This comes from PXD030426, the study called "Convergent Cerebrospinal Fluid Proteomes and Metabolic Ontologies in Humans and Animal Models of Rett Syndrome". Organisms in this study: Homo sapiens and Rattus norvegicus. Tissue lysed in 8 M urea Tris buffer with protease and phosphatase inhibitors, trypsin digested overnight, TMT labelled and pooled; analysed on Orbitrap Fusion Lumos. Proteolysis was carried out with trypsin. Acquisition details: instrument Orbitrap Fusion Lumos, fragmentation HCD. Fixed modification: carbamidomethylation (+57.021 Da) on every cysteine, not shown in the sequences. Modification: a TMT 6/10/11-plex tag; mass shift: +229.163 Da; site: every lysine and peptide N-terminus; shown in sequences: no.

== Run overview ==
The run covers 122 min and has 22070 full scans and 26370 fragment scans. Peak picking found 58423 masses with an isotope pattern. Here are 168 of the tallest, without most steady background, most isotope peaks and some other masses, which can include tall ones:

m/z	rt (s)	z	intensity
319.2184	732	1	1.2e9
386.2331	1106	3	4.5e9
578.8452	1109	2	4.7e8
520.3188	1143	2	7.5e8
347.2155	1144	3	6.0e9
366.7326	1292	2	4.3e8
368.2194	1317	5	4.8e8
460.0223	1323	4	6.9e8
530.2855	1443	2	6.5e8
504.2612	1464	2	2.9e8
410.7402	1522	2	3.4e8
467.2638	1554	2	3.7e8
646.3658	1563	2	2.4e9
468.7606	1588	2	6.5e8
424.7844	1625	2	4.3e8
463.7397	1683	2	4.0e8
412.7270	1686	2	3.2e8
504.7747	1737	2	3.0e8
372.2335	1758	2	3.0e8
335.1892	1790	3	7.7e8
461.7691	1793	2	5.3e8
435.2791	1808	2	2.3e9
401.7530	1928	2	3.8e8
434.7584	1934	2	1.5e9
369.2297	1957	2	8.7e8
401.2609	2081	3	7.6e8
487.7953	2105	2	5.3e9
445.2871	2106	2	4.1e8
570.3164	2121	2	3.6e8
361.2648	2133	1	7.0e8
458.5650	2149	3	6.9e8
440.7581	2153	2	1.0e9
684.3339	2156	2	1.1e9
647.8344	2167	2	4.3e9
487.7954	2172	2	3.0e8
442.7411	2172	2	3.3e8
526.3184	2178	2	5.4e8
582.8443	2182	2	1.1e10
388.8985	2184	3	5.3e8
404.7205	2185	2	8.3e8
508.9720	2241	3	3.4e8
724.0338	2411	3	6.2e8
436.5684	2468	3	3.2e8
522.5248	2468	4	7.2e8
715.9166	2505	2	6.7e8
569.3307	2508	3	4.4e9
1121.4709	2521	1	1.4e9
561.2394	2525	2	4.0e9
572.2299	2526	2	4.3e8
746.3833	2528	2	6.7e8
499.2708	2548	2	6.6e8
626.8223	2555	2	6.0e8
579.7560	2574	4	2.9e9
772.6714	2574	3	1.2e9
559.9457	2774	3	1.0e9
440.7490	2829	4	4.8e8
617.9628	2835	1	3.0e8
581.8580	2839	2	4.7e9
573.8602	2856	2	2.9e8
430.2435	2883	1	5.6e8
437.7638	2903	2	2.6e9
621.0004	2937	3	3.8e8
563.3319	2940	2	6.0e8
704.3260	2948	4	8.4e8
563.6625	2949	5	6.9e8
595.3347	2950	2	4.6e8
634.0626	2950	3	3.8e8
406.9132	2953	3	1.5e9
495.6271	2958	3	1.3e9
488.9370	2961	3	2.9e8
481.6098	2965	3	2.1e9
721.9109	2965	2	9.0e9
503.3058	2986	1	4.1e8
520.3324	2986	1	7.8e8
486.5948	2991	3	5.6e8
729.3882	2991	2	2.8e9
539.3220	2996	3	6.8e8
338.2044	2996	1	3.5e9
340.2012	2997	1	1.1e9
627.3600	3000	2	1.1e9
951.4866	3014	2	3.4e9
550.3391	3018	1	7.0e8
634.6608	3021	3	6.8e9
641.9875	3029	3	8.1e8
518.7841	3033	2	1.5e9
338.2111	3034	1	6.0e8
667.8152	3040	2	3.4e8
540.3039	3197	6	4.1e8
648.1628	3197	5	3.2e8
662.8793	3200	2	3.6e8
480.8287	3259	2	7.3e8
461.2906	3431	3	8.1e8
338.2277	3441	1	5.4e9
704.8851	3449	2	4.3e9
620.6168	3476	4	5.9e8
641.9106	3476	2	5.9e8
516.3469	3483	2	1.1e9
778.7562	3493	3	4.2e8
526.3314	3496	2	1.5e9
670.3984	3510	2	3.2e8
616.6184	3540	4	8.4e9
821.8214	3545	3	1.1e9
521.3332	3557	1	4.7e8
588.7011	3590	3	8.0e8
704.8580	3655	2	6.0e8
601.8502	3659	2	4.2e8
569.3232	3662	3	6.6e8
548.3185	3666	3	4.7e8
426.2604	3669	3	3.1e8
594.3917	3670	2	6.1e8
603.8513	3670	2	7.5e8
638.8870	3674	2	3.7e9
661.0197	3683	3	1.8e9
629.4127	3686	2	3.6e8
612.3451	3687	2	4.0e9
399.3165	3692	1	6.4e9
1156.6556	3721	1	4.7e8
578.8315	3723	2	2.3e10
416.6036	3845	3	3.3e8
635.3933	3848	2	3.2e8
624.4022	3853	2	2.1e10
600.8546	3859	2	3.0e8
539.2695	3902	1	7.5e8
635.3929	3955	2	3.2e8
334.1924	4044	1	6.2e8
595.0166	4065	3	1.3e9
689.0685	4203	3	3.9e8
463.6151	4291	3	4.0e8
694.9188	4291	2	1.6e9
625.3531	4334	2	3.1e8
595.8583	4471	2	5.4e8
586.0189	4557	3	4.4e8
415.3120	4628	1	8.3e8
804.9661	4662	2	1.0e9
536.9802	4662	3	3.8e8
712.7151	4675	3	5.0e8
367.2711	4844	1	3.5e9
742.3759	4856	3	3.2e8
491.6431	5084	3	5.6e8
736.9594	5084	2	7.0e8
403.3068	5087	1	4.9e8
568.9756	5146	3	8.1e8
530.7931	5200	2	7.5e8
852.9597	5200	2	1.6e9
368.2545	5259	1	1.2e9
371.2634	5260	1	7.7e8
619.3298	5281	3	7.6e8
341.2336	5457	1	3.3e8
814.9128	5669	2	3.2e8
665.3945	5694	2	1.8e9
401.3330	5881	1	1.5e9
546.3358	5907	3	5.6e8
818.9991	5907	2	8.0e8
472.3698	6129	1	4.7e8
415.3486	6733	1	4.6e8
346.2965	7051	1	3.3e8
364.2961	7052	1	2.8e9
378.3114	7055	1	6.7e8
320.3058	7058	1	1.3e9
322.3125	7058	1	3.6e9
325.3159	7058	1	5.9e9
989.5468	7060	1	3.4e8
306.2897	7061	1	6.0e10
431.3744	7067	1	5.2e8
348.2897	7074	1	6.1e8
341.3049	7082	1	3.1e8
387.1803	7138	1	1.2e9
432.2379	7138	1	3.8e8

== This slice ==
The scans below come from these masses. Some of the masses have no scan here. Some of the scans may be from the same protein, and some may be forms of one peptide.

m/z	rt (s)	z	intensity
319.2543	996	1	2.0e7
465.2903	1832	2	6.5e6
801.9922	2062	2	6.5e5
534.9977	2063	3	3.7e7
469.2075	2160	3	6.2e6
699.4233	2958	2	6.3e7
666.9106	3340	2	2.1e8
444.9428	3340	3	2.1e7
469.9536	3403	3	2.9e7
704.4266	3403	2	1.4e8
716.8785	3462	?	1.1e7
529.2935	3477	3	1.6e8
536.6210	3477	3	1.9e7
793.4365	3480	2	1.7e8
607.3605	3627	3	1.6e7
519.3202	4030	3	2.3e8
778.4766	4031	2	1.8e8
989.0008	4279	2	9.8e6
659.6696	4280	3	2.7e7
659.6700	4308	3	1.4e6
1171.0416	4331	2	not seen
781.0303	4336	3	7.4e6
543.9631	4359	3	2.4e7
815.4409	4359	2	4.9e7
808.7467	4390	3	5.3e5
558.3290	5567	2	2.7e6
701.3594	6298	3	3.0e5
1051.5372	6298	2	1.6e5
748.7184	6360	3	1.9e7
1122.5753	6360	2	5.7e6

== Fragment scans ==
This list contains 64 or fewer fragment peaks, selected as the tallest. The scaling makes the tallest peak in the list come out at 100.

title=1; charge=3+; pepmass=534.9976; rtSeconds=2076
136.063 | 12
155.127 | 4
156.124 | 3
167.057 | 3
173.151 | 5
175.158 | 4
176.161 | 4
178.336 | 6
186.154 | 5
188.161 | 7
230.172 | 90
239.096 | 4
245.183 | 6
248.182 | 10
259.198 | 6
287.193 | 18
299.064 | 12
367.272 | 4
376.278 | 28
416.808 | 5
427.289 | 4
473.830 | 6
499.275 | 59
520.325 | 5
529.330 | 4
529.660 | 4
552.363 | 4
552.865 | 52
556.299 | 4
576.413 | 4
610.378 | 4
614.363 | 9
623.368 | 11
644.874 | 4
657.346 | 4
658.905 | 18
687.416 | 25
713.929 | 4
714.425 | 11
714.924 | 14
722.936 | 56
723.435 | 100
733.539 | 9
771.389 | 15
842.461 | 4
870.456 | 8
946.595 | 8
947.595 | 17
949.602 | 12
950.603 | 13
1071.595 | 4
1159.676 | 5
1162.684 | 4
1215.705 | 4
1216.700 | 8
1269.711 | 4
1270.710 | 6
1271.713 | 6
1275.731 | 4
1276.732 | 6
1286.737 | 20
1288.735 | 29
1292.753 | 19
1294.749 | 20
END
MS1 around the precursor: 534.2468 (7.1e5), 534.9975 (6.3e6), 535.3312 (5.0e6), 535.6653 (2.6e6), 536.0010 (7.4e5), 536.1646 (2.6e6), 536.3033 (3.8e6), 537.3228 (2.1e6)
Fragment matches: 376.278 y1, 733.539 y2, 367.272 y2++, 416.808 y3++, 473.830 y4++, 552.865 y6++, 610.378 y7++, 658.905 y8++, 287.193 b1, 499.275 b3, 556.299 b4, 657.346 b5, 771.389 b6, 870.456 b7, 614.363 b8++, 259.198 a1, 842.461 a7, 529.330 precursor-NH3+++, 230.172 intact tag, 529.660 precursor-NH3+++ 13C
First choice: GPDGTNVKK
ID confidence: 0.99
From: Calsyntenin-1 (CLSTN1, O94985, Homo sapiens)

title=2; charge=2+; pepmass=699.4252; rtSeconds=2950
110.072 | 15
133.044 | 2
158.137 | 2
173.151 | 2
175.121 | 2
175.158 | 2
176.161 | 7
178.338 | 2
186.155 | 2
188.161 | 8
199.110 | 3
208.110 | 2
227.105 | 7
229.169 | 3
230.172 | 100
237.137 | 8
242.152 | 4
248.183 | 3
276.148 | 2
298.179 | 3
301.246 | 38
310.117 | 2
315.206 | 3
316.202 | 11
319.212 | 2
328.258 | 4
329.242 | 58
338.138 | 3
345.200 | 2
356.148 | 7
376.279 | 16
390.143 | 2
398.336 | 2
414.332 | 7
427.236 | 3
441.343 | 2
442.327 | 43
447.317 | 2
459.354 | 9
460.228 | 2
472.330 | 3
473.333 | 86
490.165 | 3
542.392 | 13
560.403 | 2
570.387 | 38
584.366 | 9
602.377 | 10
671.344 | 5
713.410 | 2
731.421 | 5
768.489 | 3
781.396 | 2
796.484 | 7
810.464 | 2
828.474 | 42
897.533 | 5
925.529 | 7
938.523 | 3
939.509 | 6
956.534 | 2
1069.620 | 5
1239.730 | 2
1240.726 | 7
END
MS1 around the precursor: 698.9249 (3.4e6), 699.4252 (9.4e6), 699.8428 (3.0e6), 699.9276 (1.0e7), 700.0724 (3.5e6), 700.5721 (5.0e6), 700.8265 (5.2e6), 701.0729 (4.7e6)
Fragment matches: 376.279 y1, 473.333 y2, 602.377 y3, 731.421 y4, 828.474 y5, 956.534 y6, 1069.620 y7, 329.242 b1, 442.327 b2, 570.387 b3, 796.484 b5, 925.529 b6, 584.366 y3-H2O, 713.410 y4-H2O, 810.464 y5-H2O, 938.523 y6-H2O, 939.509 y6-NH3, 301.246 a1, 414.332 a2, 542.392 a3, 768.489 a5, 897.533 a6, 199.110 internal PE-CO, 227.105 internal PE, 242.152 internal LQ, 338.138 internal PEE-H2O, 356.148 internal PEE, 230.172 intact tag
First choice: VLQPEEPK
ID confidence: 0.99
From: Calsyntenin-1 (CLSTN1, O94985, Homo sapiens)

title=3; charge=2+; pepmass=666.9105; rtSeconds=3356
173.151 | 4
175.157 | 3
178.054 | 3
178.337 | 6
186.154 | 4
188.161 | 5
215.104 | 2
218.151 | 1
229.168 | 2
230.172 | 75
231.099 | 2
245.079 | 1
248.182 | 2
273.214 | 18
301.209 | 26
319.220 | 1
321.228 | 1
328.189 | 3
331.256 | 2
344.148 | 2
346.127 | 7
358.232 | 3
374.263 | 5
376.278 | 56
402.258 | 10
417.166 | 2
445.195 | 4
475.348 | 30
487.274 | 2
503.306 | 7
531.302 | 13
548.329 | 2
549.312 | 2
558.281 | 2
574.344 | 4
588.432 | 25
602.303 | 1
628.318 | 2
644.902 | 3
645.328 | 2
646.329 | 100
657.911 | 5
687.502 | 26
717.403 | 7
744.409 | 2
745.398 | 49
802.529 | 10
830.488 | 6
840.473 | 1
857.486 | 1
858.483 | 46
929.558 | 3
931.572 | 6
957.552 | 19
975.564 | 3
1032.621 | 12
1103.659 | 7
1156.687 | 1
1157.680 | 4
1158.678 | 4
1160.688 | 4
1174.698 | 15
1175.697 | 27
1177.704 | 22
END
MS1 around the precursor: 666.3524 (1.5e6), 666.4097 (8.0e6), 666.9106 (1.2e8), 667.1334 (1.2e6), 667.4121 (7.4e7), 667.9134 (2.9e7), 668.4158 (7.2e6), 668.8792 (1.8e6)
Fragment matches: 376.278 y1, 475.348 y2, 588.432 y3, 687.502 y4, 802.529 y5, 931.572 y6, 1032.621 y7, 301.209 b1, 402.258 b2, 531.302 b3, 646.329 b4, 745.398 b5, 858.483 b6, 957.552 b7, 628.318 b4-H2O, 840.473 b6-H2O, 273.214 a1, 374.263 a2, 503.306 a3, 717.403 a5, 830.488 a6, 929.558 a7, 657.911 precursor-H2O++, 215.104 internal DV, 231.099 internal TE, 245.079 internal ED, 328.189 internal DVL, 344.148 internal EDV, 346.127 internal TED, 445.195 internal TEDV, 230.172 intact tag
First choice: ATEDVLVK
ID confidence: 0.99
From: Calsyntenin-1 (CLSTN1, O94985, Homo sapiens)

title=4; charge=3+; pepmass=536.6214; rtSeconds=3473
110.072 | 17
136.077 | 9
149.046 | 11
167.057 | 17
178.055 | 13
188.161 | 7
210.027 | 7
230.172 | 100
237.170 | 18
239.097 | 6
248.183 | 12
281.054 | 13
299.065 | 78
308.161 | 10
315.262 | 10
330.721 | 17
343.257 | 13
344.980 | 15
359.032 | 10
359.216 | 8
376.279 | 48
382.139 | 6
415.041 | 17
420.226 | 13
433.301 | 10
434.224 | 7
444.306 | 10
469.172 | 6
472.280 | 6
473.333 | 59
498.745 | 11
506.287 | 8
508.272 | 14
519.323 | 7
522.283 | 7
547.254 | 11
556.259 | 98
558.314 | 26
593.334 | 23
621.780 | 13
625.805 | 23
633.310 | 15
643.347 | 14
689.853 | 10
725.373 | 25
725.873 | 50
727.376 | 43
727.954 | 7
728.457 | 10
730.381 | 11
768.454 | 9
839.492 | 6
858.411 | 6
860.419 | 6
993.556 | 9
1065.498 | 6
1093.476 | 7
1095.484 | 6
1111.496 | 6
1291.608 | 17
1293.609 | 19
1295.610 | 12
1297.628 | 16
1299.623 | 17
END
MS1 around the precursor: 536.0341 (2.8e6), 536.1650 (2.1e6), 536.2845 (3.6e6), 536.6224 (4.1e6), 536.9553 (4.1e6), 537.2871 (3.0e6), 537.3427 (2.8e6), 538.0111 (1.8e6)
Fragment matches: 376.279 y1, 433.301 y2, 593.334 y3, 1065.498 y7, 633.310 y9++, 343.257 b1, 444.306 b2, 315.262 a1, 136.077 imm Y, 230.172 intact tag
First choice: LTVTAYDCGK and a sodium ion in place of a proton (+21.982 Da), position not fixed by the fragments
ID confidence: 0.40
Competing matches: another sequence or form [0.60]
From: Calsyntenin-1 (CLSTN1, O94985, Homo sapiens), if the peptide is right

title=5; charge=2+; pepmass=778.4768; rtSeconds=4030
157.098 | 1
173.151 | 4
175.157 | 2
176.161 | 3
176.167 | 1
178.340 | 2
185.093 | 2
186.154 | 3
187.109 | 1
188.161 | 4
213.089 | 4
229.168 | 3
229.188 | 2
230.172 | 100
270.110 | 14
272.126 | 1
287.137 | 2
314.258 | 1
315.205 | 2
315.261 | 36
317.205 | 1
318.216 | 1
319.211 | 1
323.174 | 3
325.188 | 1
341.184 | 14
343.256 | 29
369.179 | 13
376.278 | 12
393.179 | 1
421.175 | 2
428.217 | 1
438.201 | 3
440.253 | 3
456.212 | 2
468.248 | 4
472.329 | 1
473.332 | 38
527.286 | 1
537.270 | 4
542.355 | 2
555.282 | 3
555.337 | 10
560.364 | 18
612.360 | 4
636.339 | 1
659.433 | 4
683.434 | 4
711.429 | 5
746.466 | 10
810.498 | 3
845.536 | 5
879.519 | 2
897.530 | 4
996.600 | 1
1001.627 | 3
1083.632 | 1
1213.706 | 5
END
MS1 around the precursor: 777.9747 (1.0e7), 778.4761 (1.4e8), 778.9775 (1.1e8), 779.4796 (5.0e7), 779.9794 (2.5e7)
Fragment matches: 376.278 y1, 473.332 y2, 560.364 y3, 659.433 y4, 746.466 y5, 845.536 y6, 1001.627 y8, 1213.706 y10, 343.256 b1, 555.337 b3, 612.360 b4, 711.429 b5, 810.498 b6, 897.530 b7, 996.600 b8, 1083.632 b9, 542.355 y3-H2O, 879.519 b7-H2O, 315.261 a1, 683.434 a5, 157.098 internal GV, 185.093 internal SP, 187.109 internal VS, 213.089 internal PD, 270.110 internal PDG, 272.126 internal DGV, 369.179 internal PDGV, 468.248 internal PDGVV, 555.282 internal PDGVVS, 230.172 intact tag
First choice: IPDGVVSVSPK
ID confidence: 0.99
From: Calsyntenin-1 (CLSTN1, O94985, Homo sapiens)

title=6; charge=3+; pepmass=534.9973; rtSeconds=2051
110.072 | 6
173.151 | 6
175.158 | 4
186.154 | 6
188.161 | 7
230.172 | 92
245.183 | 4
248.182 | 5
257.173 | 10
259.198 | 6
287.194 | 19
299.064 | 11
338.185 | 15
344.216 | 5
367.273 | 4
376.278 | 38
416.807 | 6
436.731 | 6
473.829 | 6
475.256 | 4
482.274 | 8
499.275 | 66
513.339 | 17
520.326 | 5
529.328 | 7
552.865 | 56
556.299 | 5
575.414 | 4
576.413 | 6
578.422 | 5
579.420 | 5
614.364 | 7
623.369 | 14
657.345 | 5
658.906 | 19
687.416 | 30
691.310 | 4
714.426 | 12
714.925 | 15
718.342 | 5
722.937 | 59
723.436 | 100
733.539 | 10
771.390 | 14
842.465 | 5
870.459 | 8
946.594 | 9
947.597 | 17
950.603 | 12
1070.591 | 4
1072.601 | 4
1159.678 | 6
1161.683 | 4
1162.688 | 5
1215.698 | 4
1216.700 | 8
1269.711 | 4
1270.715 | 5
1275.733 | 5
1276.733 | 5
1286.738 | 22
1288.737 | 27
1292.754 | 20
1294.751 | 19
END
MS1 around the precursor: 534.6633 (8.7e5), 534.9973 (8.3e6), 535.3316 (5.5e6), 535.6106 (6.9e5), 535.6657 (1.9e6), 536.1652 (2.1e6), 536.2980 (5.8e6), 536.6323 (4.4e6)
The same precursor as scan 1 and at about the same time. The peaks in common include scan 1's b8++, y1, y2, y2++, y3++, y4++, y6++ and y8++.
Fragment matches: 376.278 y1, 733.539 y2, 367.273 y2++, 416.807 y3++, 473.829 y4++, 552.865 y6++, 658.906 y8++, 287.194 b1, 499.275 b3, 556.299 b4, 657.345 b5, 771.390 b6, 870.459 b7, 614.364 b8++, 259.198 a1, 842.465 a7, 529.328 precursor-NH3+++, 230.172 intact tag
First choice: GPDGTNVKK
ID confidence: 0.99
From: Calsyntenin-1 (CLSTN1, O94985, Homo sapiens)

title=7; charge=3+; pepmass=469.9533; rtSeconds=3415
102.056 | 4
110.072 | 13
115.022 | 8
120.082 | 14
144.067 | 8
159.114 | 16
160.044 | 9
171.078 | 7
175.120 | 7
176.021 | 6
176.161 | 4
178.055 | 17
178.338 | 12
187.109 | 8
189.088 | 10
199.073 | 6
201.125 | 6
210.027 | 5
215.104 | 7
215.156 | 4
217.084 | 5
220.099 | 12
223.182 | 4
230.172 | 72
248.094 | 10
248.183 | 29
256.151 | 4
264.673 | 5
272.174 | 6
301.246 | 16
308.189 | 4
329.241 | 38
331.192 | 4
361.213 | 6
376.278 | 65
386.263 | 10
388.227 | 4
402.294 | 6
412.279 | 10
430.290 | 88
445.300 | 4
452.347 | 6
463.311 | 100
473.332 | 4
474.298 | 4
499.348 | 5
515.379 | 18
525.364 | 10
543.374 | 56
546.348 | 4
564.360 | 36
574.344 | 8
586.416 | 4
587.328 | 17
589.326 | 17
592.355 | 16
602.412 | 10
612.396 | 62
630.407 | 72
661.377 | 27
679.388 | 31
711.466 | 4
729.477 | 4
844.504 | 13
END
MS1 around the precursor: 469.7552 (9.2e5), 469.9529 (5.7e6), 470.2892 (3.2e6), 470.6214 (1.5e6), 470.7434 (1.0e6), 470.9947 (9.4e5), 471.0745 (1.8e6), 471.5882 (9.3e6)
Fragment matches: 376.278 y1, 463.311 y2, 564.360 y3, 679.388 y4, 329.241 b1, 430.290 b2, 543.374 b3, 630.407 b4, 729.477 b5, 844.504 b6, 445.300 y2-H2O, 546.348 y3-H2O, 661.377 y4-H2O, 331.192 y4-H2O++, 412.279 b2-H2O, 525.364 b3-H2O, 612.396 b4-H2O, 711.466 b5-H2O, 301.246 a1, 402.294 a2, 515.379 a3, 602.412 a4, 159.114 internal SV-CO, 171.078 internal TS-H2O, 187.109 internal SV, 189.088 internal TS, 199.073 internal DT-H2O, 201.125 internal IS, 215.104 internal VD, 217.084 internal DT, 230.172 intact tag
First choice: VTISVDTSK
ID confidence: 0.99
From: Immunoglobulin heavy variable 4-34 (IGHV4-34, P06331, Homo sapiens) (or a close relative)

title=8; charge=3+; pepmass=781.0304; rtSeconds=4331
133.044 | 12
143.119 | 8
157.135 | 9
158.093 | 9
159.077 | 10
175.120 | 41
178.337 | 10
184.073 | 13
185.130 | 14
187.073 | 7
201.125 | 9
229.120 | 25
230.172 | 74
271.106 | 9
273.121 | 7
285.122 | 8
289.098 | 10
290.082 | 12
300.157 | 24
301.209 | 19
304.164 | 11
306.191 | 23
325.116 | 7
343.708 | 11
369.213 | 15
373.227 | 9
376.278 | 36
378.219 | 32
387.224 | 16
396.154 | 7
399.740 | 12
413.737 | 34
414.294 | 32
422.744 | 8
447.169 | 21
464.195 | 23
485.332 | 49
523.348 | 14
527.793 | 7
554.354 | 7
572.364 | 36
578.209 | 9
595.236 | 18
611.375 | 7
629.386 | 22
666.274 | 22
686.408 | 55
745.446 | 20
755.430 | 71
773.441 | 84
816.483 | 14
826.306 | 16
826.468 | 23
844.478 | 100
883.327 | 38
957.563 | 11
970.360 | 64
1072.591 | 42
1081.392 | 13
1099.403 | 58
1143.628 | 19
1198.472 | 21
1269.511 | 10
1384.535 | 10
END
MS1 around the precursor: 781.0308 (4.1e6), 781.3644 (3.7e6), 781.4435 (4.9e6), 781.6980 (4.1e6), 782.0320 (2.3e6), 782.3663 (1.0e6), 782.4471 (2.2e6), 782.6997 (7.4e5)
Fragment matches: 175.120 y1, 304.164 y2, 464.195 y3, 595.236 y4, 666.274 y5, 826.306 y6, 883.327 y7, 970.360 y8, 1099.403 y9, 1198.472 y10, 1269.511 y11, 1384.535 y12, 301.209 b1, 414.294 b2, 485.332 b3, 572.364 b4, 629.386 b5, 686.408 b6, 773.441 b7, 844.478 b8, 957.563 b9, 1072.591 b10, 1143.628 b11, 158.093 y1-NH3, 447.169 y3-NH3, 578.209 y4-NH3, 1081.392 y9-H2O, 554.354 b4-H2O, 611.375 b5-H2O, 755.430 b7-H2O, 826.468 b8-H2O, 745.446 a7, 816.483 a8, 157.135 internal LA-CO, 159.077 internal AS, 185.130 internal LA, 187.073 internal DA, 201.125 internal LD-CO, 229.120 internal LD, 273.121 internal ASGG, 289.098 internal GCA, 290.082 internal CE, 300.157 internal ALD, 133.044 imm C(cam), 230.172 intact tag
First choice: ALASGGSALDAVESGCAMCER
ID confidence: 0.99
From: N(4)-(beta-N-acetylglucosaminyl)-L-asparaginase (AGA, P20933, Homo sapiens)

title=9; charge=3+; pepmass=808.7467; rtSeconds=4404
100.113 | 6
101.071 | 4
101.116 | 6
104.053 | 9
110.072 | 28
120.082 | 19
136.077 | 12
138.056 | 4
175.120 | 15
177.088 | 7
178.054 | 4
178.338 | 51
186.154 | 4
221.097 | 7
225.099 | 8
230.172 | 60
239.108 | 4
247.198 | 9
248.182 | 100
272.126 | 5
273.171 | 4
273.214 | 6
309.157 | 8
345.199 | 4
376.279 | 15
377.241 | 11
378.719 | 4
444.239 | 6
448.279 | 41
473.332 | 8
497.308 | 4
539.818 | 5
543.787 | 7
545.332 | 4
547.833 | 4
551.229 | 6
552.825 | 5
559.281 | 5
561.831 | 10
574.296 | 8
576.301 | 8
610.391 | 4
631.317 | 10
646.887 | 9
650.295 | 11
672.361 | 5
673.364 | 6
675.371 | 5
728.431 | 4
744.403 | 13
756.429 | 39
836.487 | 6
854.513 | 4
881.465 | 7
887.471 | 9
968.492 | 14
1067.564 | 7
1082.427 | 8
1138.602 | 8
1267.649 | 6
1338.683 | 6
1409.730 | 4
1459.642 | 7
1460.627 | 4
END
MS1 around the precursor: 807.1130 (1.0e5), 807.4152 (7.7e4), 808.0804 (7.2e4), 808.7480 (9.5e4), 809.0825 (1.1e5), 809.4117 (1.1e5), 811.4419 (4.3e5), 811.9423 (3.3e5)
Fragment matches: 175.120 y1, 631.317 y6, 744.403 y7, 881.465 y8, 968.492 y9, 1067.564 y10, 1138.602 y11, 1267.649 y12, 1338.683 y13, 1409.730 y14, 377.241 b1, 448.279 b2, 545.332 b3, 756.429 b5, 887.471 b6, 728.431 a5, 272.126 internal AAE, 309.157 internal PPN, 101.071 imm Q, 104.053 imm M, 110.072 imm H, 120.082 imm F, 230.172 intact tag
First choice: FAPPNMQAAEAVSHIQSSGPR
ID confidence: 0.99
From: V-set and transmembrane domain-containing protein 2B (VSTM2B, A6NLU5, Homo sapiens)

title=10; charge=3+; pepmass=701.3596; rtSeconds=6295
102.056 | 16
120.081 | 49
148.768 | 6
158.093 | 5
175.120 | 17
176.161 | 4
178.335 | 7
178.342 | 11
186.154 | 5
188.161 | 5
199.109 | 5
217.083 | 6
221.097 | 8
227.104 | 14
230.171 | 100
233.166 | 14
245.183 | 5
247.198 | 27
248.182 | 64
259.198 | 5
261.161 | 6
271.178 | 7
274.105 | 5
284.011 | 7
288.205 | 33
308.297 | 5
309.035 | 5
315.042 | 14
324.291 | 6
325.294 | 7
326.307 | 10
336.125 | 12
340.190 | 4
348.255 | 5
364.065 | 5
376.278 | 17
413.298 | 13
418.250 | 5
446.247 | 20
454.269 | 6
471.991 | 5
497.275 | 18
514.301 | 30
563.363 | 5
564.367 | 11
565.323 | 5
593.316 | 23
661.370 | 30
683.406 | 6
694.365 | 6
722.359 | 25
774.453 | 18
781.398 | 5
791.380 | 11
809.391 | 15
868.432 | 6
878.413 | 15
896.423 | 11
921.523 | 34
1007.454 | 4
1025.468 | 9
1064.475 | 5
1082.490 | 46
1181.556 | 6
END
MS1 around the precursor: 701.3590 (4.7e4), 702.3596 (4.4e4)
Fragment matches: 175.120 y1, 288.205 y2, 514.301 y4, 661.370 y5, 774.453 y6, 921.523 y7, 446.247 b2, 593.316 b3, 722.359 b4, 809.391 b5, 896.423 b6, 1025.468 b7, 1082.490 b8, 1181.556 b9, 158.093 y1-NH3, 271.178 y2-NH3, 497.275 y4-NH3, 791.380 b5-H2O, 878.413 b6-H2O, 1007.454 b7-H2O, 1064.475 b8-H2O, 418.250 a2, 565.323 a3, 694.365 a4, 781.398 a5, 868.432 a6, 199.109 internal PE-CO, 217.083 internal ES, 227.104 internal PE, 233.166 internal FL-CO, 261.161 internal FL, 274.105 internal SEG, 340.190 internal PEL, 102.056 imm E, 120.081 imm F, 230.171 intact tag
First choice: SEFESSEGVFLFPELR
ID confidence: 0.99
From: Calsyntenin-1 (CLSTN1, O94985, Homo sapiens)

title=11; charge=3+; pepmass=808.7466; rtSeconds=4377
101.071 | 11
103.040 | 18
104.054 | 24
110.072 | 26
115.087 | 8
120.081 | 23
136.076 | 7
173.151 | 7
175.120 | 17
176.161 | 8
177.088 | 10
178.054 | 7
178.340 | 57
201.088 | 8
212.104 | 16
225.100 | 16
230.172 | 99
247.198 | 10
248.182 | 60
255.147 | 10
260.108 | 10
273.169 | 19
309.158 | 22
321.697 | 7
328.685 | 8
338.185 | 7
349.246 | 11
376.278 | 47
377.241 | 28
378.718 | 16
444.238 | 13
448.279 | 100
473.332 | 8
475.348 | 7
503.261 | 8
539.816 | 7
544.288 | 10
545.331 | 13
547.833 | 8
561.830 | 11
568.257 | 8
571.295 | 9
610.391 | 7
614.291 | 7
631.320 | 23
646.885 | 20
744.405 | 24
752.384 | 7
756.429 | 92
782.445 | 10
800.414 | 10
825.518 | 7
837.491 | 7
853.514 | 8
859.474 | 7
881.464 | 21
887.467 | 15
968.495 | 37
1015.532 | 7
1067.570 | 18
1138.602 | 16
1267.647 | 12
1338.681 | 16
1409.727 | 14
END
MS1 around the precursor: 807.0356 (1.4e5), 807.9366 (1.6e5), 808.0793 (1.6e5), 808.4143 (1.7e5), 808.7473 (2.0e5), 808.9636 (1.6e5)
Same precursor as scan 9 and at about the same time. Shared peaks include scan 9's y7, y8, y9, y10, y11, y12, y13 and y14.
Fragment matches: 175.120 y1, 503.261 y5, 631.320 y6, 744.405 y7, 881.464 y8, 968.495 y9, 1067.570 y10, 1138.602 y11, 1267.647 y12, 1338.681 y13, 1409.727 y14, 377.241 b1, 448.279 b2, 545.331 b3, 756.429 b5, 887.467 b6, 1015.532 b7, 255.147 y2-NH3, 614.291 y6-NH3, 349.246 a1, 859.474 a6, 201.088 internal AE, 212.104 internal PN, 225.100 internal SH, 260.108 internal MQ, 309.158 internal PPN, 338.185 internal SHI, 568.257 internal PPNMQ, 101.071 imm Q, 104.054 imm M, 110.072 imm H, 120.081 imm F, 230.172 intact tag
First choice: FAPPNMQAAEAVSHIQSSGPR
ID confidence: 0.99
From: V-set and transmembrane domain-containing protein 2B (VSTM2B, A6NLU5, Homo sapiens)

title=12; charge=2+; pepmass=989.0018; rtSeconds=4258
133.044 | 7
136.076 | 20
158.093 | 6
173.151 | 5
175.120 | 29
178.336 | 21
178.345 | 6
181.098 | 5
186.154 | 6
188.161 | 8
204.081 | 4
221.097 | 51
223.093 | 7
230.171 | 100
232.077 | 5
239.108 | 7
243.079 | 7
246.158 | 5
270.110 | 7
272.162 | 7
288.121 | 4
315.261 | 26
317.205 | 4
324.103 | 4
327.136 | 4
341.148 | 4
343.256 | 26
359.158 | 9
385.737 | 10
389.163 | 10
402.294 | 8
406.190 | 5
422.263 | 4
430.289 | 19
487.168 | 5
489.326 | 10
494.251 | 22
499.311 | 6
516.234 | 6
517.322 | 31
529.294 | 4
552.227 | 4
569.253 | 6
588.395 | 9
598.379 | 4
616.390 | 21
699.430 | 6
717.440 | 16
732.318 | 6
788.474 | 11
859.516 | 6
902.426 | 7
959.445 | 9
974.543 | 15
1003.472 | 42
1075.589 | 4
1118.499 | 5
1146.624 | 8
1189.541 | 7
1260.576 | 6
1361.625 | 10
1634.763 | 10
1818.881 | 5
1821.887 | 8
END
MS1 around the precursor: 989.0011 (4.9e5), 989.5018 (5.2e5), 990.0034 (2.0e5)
Fragment matches: 175.120 y1, 246.158 y2, 406.190 y3, 569.253 y4, 732.318 y5, 902.426 y7, 1003.472 y8, 1118.499 y9, 1189.541 y10, 1260.576 y11, 1361.625 y12, 1634.763 y15, 343.256 b1, 430.289 b2, 517.322 b3, 616.390 b4, 717.440 b5, 788.474 b6, 859.516 b7, 974.543 b8, 1075.589 b9, 1146.624 b10, 158.093 y1-NH3, 389.163 y3-NH3, 552.227 y4-NH3, 499.311 b3-H2O, 598.379 b4-H2O, 699.430 b5-H2O, 315.261 a1, 402.294 a2, 489.326 a3, 588.395 a4, 204.081 internal CA-CO, 232.077 internal CA, 270.110 internal ADT-H2O, 272.162 internal VTA, 288.121 internal ADT, 324.103 internal YC, 327.136 internal YY, 359.158 internal TAAD, 487.168 internal YYC, 133.044 imm C(cam), 136.076 imm Y, 230.171 intact tag
First choice: LSSVTAADTAVYYCAR
ID confidence: 0.99
From: Immunoglobulin heavy variable 4-34 (IGHV4-34, P06331, Homo sapiens) (or a close relative)

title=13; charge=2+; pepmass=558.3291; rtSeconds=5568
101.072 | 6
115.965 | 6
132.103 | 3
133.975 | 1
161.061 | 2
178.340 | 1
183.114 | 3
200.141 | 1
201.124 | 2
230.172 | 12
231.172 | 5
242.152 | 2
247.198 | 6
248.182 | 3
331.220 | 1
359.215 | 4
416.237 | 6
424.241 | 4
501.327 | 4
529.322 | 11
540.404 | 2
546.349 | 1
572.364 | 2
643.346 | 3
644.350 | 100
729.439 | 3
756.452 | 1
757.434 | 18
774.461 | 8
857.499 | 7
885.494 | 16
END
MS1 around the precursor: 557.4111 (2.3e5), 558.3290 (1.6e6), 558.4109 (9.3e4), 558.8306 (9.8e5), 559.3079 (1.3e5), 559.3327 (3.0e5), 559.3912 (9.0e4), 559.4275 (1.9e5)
Fragment matches: 132.103 y1, 231.172 y2, 359.215 b1, 416.237 b2, 529.322 b3, 644.350 b4, 757.434 b5, 885.494 b6, 331.220 a1, 501.327 a3, 729.439 a5, 857.499 a6, 242.152 internal LQ, 101.072 imm Q, 230.172 intact tag
First choice: EGLDLQVL
ID confidence: 0.99
From: Calsyntenin-1 (CLSTN1, O94985, Homo sapiens)

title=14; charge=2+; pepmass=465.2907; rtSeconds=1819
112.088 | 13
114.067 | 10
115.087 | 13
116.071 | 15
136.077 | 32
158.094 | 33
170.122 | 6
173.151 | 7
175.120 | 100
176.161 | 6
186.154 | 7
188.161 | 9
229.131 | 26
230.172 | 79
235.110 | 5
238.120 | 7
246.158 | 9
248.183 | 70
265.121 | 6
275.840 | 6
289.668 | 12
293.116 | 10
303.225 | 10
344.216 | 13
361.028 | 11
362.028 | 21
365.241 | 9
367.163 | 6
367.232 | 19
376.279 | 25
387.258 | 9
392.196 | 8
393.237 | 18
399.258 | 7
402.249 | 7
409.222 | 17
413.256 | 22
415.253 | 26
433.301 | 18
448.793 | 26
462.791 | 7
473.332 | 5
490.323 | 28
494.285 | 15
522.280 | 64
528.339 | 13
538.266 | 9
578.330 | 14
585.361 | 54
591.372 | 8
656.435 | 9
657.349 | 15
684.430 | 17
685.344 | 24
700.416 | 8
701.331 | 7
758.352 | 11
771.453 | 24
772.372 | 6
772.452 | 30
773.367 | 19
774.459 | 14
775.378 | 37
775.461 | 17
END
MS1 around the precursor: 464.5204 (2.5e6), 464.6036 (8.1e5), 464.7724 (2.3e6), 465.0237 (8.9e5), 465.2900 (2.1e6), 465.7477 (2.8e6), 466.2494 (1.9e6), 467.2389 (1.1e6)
Fragment matches: 175.120 y1, 246.158 y2, 402.249 y4, 344.216 b1, 415.253 b2, 528.339 b3, 585.361 b4, 684.430 b5, 158.094 y1-NH3, 229.131 y2-NH3, 387.258 a2, 656.435 a5, 112.088 imm R-NH3, 230.172 intact tag
First choice: NAIGVAR
ID confidence: 0.85
Competing matches: another sequence or form [0.15]
From: N(4)-(beta-N-acetylglucosaminyl)-L-asparaginase (AGA, P20933, Homo sapiens)

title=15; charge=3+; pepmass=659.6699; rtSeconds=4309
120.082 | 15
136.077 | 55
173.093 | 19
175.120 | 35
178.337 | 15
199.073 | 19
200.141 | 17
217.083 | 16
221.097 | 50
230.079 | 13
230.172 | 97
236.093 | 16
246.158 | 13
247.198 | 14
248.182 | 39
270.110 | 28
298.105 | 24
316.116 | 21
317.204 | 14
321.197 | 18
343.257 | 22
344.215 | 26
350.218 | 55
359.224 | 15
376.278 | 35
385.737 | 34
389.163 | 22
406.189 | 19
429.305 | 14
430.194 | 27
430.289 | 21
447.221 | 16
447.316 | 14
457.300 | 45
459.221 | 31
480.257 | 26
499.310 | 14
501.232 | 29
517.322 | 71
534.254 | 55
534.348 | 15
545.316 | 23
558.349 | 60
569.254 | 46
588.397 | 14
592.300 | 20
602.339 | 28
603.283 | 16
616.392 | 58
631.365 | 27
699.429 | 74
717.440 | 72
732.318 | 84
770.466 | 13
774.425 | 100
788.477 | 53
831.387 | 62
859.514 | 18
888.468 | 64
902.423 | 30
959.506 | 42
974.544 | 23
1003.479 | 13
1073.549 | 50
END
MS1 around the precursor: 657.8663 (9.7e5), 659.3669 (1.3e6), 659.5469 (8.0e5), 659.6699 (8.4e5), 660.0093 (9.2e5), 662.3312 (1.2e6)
Same neutral mass as scan 12, at another charge. Shared peaks include that scan's b8, y1, y2, y3, y4, y5, y7 and y8.
Fragment matches: 175.120 y1, 246.158 y2, 406.189 y3, 569.254 y4, 732.318 y5, 831.387 y6, 902.423 y7, 1003.479 y8, 343.257 b1, 430.289 b2, 517.322 b3, 616.392 b4, 717.440 b5, 788.477 b6, 859.514 b7, 974.544 b8, 389.163 y3-NH3, 499.310 b3-H2O, 699.429 b5-H2O, 770.466 b6-H2O, 588.397 a4, 136.077 imm Y, 230.172 intact tag
First choice: LSSVTAADTAVYYCAR
ID confidence: 0.99
From: Immunoglobulin heavy variable 4-34 (IGHV4-34, P06331, Homo sapiens) (or a close relative)

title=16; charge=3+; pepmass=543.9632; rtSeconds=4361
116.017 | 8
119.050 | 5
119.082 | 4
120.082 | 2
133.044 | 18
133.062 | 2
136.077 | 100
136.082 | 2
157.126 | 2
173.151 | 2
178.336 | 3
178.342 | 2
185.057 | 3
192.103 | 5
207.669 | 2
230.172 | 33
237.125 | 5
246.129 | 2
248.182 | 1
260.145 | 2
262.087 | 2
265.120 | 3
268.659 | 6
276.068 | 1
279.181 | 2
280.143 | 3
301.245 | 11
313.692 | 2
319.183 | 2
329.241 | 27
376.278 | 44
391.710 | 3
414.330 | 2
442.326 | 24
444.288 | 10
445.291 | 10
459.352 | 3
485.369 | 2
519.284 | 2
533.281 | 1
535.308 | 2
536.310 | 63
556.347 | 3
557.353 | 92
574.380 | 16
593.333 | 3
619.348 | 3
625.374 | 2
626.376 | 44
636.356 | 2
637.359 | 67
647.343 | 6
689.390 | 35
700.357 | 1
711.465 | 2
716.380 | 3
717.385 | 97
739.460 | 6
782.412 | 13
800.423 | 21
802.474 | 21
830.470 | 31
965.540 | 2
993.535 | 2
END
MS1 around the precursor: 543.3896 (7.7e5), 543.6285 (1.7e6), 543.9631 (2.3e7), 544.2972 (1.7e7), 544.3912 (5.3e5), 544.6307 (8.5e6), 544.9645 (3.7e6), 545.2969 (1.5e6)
Fragment matches: 376.278 y1, 536.310 y2, 268.659 y2++, 637.359 y3, 319.183 y3++, 800.423 y4, 329.241 b1, 442.326 b2, 557.353 b3, 717.385 b4, 830.470 b5, 993.535 b6, 519.284 y2-NH3, 260.145 y2-NH3++, 619.348 y3-H2O, 782.412 y4-H2O, 391.710 y4-H2O++, 301.245 a1, 414.330 a2, 689.390 a4, 802.474 a5, 965.540 a6, 237.125 internal YT-CO, 262.087 internal TC, 265.120 internal YT, 276.068 internal DC, 133.044 imm C(cam), 136.077 imm Y, 230.172 intact tag
First choice: VIDCLYTCK
ID confidence: 0.99
From: Calsyntenin-1 (CLSTN1, O94985, Homo sapiens)

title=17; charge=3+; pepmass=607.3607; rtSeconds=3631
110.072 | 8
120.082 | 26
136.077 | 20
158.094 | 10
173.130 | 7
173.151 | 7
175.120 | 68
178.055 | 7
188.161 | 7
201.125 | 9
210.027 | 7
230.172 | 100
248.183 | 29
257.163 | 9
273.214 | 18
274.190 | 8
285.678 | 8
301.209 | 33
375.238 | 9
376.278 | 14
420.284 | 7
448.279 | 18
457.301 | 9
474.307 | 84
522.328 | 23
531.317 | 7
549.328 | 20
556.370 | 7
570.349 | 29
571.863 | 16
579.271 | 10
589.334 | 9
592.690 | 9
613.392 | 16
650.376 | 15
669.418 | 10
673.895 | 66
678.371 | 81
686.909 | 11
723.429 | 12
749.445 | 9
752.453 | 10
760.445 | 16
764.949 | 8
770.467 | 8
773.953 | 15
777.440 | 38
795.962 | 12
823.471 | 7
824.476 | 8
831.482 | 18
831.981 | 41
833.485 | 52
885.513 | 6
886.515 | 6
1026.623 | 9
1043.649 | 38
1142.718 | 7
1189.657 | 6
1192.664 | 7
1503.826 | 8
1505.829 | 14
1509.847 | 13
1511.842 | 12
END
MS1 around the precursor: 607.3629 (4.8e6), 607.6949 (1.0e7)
Fragment matches: 175.120 y1, 274.190 y2, 375.238 y3, 474.307 y4, 589.334 y5, 1043.649 y7, 522.328 y7++, 1142.718 y8, 571.863 y8++, 686.909 y10++, 760.445 y11++, 301.209 b1, 448.279 b2, 549.328 b3, 678.371 b4, 777.440 b5, 673.895 b8++, 723.429 b9++, 773.953 b10++, 158.094 y1-NH3, 257.163 y2-NH3, 1026.623 y7-NH3, 531.317 b3-H2O, 764.949 b10-H2O++, 273.214 a1, 420.284 a2, 650.376 a4, 749.445 a5, 173.130 internal VT-CO, 201.125 internal VT, 570.349 internal PKD, 669.418 internal VPKD, 770.467 internal PKDVT, 120.082 imm F, 230.172 intact tag
First choice: AFTEVPKDVTVR
ID confidence: 0.99
From: V-set and transmembrane domain-containing protein 2B (VSTM2B, A6NLU5, Homo sapiens)

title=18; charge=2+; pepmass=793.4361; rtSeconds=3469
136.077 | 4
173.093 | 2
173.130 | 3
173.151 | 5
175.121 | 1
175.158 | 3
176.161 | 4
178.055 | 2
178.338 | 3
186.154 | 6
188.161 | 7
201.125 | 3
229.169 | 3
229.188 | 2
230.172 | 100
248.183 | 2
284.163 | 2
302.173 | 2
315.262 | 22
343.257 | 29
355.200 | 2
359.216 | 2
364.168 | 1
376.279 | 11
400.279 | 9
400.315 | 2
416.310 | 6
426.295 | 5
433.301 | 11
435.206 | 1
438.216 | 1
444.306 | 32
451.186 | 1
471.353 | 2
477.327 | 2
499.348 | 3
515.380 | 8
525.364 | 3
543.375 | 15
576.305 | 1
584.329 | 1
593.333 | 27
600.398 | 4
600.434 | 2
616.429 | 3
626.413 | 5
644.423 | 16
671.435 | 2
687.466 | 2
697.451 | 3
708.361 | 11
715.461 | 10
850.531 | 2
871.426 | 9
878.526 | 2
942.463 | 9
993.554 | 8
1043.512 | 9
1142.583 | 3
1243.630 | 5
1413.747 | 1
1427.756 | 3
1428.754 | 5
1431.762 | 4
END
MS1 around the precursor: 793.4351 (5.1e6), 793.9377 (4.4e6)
Fragment matches: 376.279 y1, 433.301 y2, 593.333 y3, 708.361 y4, 871.426 y5, 942.463 y6, 1043.512 y7, 1142.583 y8, 1243.630 y9, 343.257 b1, 444.306 b2, 543.375 b3, 644.423 b4, 715.461 b5, 878.526 b6, 993.554 b7, 576.305 y3-NH3, 426.295 b2-H2O, 525.364 b3-H2O, 626.413 b4-H2O, 697.451 b5-H2O, 315.262 a1, 416.310 a2, 515.380 a3, 616.429 a4, 687.466 a5, 850.531 a6, 173.093 internal TA, 173.130 internal TV-CO, 201.125 internal TV, 284.163 internal TVT-H2O, 302.173 internal TVT, 451.186 internal TAYD, 136.077 imm Y, 230.172 intact tag
First choice: LTVTAYDCGK
ID confidence: 0.99
From: Calsyntenin-1 (CLSTN1, O94985, Homo sapiens)

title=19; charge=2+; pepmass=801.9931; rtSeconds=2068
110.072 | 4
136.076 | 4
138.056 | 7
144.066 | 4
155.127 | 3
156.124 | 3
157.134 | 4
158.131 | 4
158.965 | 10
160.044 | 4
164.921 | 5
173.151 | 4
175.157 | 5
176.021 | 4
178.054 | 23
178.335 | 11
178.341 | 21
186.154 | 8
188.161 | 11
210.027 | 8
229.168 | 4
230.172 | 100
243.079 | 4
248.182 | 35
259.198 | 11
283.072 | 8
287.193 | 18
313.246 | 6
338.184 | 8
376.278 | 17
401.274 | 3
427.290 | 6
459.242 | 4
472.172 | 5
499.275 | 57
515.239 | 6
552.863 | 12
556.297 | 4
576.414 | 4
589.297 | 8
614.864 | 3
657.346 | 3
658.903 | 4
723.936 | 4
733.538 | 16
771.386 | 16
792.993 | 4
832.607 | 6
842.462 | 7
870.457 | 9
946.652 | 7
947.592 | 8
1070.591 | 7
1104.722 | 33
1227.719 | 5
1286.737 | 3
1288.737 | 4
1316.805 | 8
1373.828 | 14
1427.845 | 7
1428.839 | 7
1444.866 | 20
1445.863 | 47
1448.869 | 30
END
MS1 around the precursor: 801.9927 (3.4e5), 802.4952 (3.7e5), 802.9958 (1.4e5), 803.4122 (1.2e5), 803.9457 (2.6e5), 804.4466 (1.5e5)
Same neutral mass as scan 1, at another charge and at about the same time. The peaks in common include that scan's b4, b5, b6, b7, y1, y2, y6++ and y8++.
Fragment matches: 376.278 y1, 733.538 y2, 832.607 y3, 946.652 y4, 1104.722 y6, 552.863 y6++, 1316.805 y8, 658.903 y8++, 287.193 b1, 499.275 b3, 556.297 b4, 657.346 b5, 771.386 b6, 870.457 b7, 1227.719 b8, 259.198 a1, 842.462 a7, 792.993 precursor-H2O++, 230.172 intact tag
First choice: GPDGTNVKK
ID confidence: 0.99
From: Calsyntenin-1 (CLSTN1, O94985, Homo sapiens)

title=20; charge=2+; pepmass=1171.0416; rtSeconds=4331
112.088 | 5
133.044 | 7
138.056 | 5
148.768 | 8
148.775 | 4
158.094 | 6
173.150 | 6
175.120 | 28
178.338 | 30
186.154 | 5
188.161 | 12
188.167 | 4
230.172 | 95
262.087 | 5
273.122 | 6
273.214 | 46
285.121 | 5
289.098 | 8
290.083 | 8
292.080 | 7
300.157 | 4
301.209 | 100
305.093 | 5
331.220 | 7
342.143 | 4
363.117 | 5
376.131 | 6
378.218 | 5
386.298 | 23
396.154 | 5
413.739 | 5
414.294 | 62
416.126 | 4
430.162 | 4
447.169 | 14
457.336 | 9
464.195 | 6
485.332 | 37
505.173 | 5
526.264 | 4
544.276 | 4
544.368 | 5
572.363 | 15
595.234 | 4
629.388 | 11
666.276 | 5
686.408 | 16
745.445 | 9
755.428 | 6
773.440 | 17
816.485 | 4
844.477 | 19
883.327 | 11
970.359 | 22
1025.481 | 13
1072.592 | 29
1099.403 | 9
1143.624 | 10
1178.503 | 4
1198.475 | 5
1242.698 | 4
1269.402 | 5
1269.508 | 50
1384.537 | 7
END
Same neutral mass as scan 8, at another charge and at about the same time. Recurring here: that scan's y4, y5, y7, y8, y9, y10, y11 and y12.
Fragment matches: 175.120 y1, 464.195 y3, 595.234 y4, 666.276 y5, 883.327 y7, 970.359 y8, 1099.403 y9, 1198.475 y10, 1269.508 y11, 1384.537 y12, 301.209 b1, 414.294 b2, 485.332 b3, 572.363 b4, 629.388 b5, 686.408 b6, 773.440 b7, 844.477 b8, 1072.592 b10, 1143.624 b11, 1242.698 b12, 158.094 y1-NH3, 447.169 y3-NH3, 755.428 b7-H2O, 273.214 a1, 386.298 a2, 457.336 a3, 544.368 a4, 745.445 a7, 816.485 a8, 262.087 internal CE-CO, 273.122 internal ASGG, 289.098 internal GCA, 290.083 internal CE, 292.080 internal MC, 300.157 internal ALD, 305.093 internal SGC, 363.117 internal CAM, 376.131 internal SGCA, 112.088 imm R-NH3, 133.044 imm C(cam), 230.172 intact tag
First choice: ALASGGSALDAVESGCAMCER
ID confidence: 0.99
From: N(4)-(beta-N-acetylglucosaminyl)-L-asparaginase (AGA, P20933, Homo sapiens)

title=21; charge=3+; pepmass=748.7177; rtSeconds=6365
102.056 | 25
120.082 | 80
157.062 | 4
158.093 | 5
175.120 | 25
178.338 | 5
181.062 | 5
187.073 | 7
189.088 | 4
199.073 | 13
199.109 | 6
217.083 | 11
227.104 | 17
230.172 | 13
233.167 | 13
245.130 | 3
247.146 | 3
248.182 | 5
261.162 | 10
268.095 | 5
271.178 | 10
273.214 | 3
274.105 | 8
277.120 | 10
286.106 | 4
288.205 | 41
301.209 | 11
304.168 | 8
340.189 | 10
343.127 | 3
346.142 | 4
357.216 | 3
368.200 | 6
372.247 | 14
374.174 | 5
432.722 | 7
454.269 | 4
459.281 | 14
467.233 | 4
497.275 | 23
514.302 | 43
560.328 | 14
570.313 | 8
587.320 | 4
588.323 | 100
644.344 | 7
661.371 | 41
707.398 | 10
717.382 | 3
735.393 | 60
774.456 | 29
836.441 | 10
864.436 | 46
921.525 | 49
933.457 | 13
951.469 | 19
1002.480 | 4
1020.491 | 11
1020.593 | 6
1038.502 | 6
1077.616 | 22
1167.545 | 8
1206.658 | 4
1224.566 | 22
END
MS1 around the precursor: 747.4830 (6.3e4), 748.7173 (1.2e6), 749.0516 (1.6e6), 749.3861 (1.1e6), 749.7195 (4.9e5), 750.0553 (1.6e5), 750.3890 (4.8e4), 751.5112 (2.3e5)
Relative to scan 10, this peptide measures about 142.07 Da heavier. Recurring here: scan 10's y1, y2, y4, y5, y6 and y7. Shifted by that mass: that scan's b2 to 588.323 (b4 here), b3 to 735.393 (b5 here), b4 to 864.436 (b6 here), b5 to 951.469 (b7 here), b6 to 1038.502 (b8 here).
Fragment matches: 175.120 y1, 288.205 y2, 514.302 y4, 661.371 y5, 774.456 y6, 921.525 y7, 1020.593 y8, 1077.616 y9, 1206.658 y10, 301.209 b1, 372.247 b2, 459.281 b3, 588.323 b4, 735.393 b5, 864.436 b6, 951.469 b7, 1038.502 b8, 1167.545 b9, 1224.566 b10, 158.093 y1-NH3, 271.178 y2-NH3, 497.275 y4-NH3, 644.344 y5-NH3, 570.313 b4-H2O, 717.382 b5-H2O, 933.457 b7-H2O, 1020.491 b8-H2O, 273.214 a1, 560.328 a4, 707.398 a5, 836.441 a6, 187.073 internal EG, 189.088 internal SE-CO, 199.073 internal SE-H2O, 199.109 internal PE-CO, 217.083 internal SE, 227.104 internal PE, 233.167 internal FL-CO, 245.130 internal FP, 247.146 internal VF, 261.162 internal FL, 274.105 internal SEG, 277.120 internal EF, 304.168 internal GVF, 340.189 internal PEL, 374.174 internal FPE, 102.056 imm E, 120.082 imm F, 230.172 intact tag
First choice: AASEFESSEGVFLFPELR
ID confidence: 0.99
From: Calsyntenin-1 (CLSTN1, O94985, Homo sapiens)

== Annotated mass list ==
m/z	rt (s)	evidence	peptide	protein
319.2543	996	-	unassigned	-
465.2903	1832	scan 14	NAIGVAR	AGA
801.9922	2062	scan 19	GPDGTNVKK	CLSTN1
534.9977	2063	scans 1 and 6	GPDGTNVKK	CLSTN1
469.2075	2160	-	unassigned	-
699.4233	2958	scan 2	VLQPEEPK	CLSTN1
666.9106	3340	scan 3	ATEDVLVK	CLSTN1
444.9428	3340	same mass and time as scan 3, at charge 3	ATEDVLVK	CLSTN1
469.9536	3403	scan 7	VTISVDTSK	IGHV4-34 (or a close relative)
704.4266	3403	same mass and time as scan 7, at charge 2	VTISVDTSK	IGHV4-34 (or a close relative)
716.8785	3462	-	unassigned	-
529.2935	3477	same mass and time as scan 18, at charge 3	LTVTAYDCGK	CLSTN1
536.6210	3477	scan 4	LTVTAYDCGK and a sodium ion in place of a proton (+21.982 Da), position not fixed by the fragments (only a guess)	CLSTN1, if the peptide is right
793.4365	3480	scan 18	LTVTAYDCGK	CLSTN1
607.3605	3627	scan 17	AFTEVPKDVTVR	VSTM2B
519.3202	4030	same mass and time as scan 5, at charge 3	IPDGVVSVSPK	CLSTN1
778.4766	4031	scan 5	IPDGVVSVSPK	CLSTN1
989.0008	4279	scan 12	LSSVTAADTAVYYCAR	IGHV4-34 (or a close relative)
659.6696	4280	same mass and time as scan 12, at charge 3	LSSVTAADTAVYYCAR	IGHV4-34 (or a close relative)
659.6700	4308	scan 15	LSSVTAADTAVYYCAR	IGHV4-34 (or a close relative)
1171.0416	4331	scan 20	ALASGGSALDAVESGCAMCER	AGA
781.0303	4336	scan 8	ALASGGSALDAVESGCAMCER	AGA
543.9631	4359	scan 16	VIDCLYTCK	CLSTN1
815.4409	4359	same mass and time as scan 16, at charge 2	VIDCLYTCK	CLSTN1
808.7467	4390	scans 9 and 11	FAPPNMQAAEAVSHIQSSGPR	VSTM2B
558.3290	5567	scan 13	EGLDLQVL	CLSTN1
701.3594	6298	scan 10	SEFESSEGVFLFPELR	CLSTN1
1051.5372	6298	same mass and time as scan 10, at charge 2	SEFESSEGVFLFPELR	CLSTN1
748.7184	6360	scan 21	AASEFESSEGVFLFPELR	CLSTN1
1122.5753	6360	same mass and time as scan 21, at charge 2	AASEFESSEGVFLFPELR	CLSTN1

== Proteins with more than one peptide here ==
- Scans 1, 2, 3, 5, 6, 10, 13, 16, 18, 19 and 21: 9 peptides of Calsyntenin-1 (CLSTN1, O94985, Homo sapiens). These scans cover residues 136-144, 235-244, 247-254, 373-383, 554-570, 647-654 and 666-683 of its 981 residues. Scan 4 may belong here too.
- Scans 7, 12 and 15: 2 peptides of Immunoglobulin heavy variable 4-34 (IGHV4-34, P06331, Homo sapiens). These scans cover residues 93-101 and 108-123 of its 123 residues. Each could also come from a close relative.
- Scans 8, 14 and 20: 2 peptides of N(4)-(beta-N-acetylglucosaminyl)-L-asparaginase (AGA, P20933, Homo sapiens). These scans cover residues 46-66 and 110-116 of its 346 residues.
- Scans 9, 11 and 17: 2 peptides of V-set and transmembrane domain-containing protein 2B (VSTM2B, A6NLU5, Homo sapiens). These scans cover residues 29-40 and 152-172 of its 285 residues.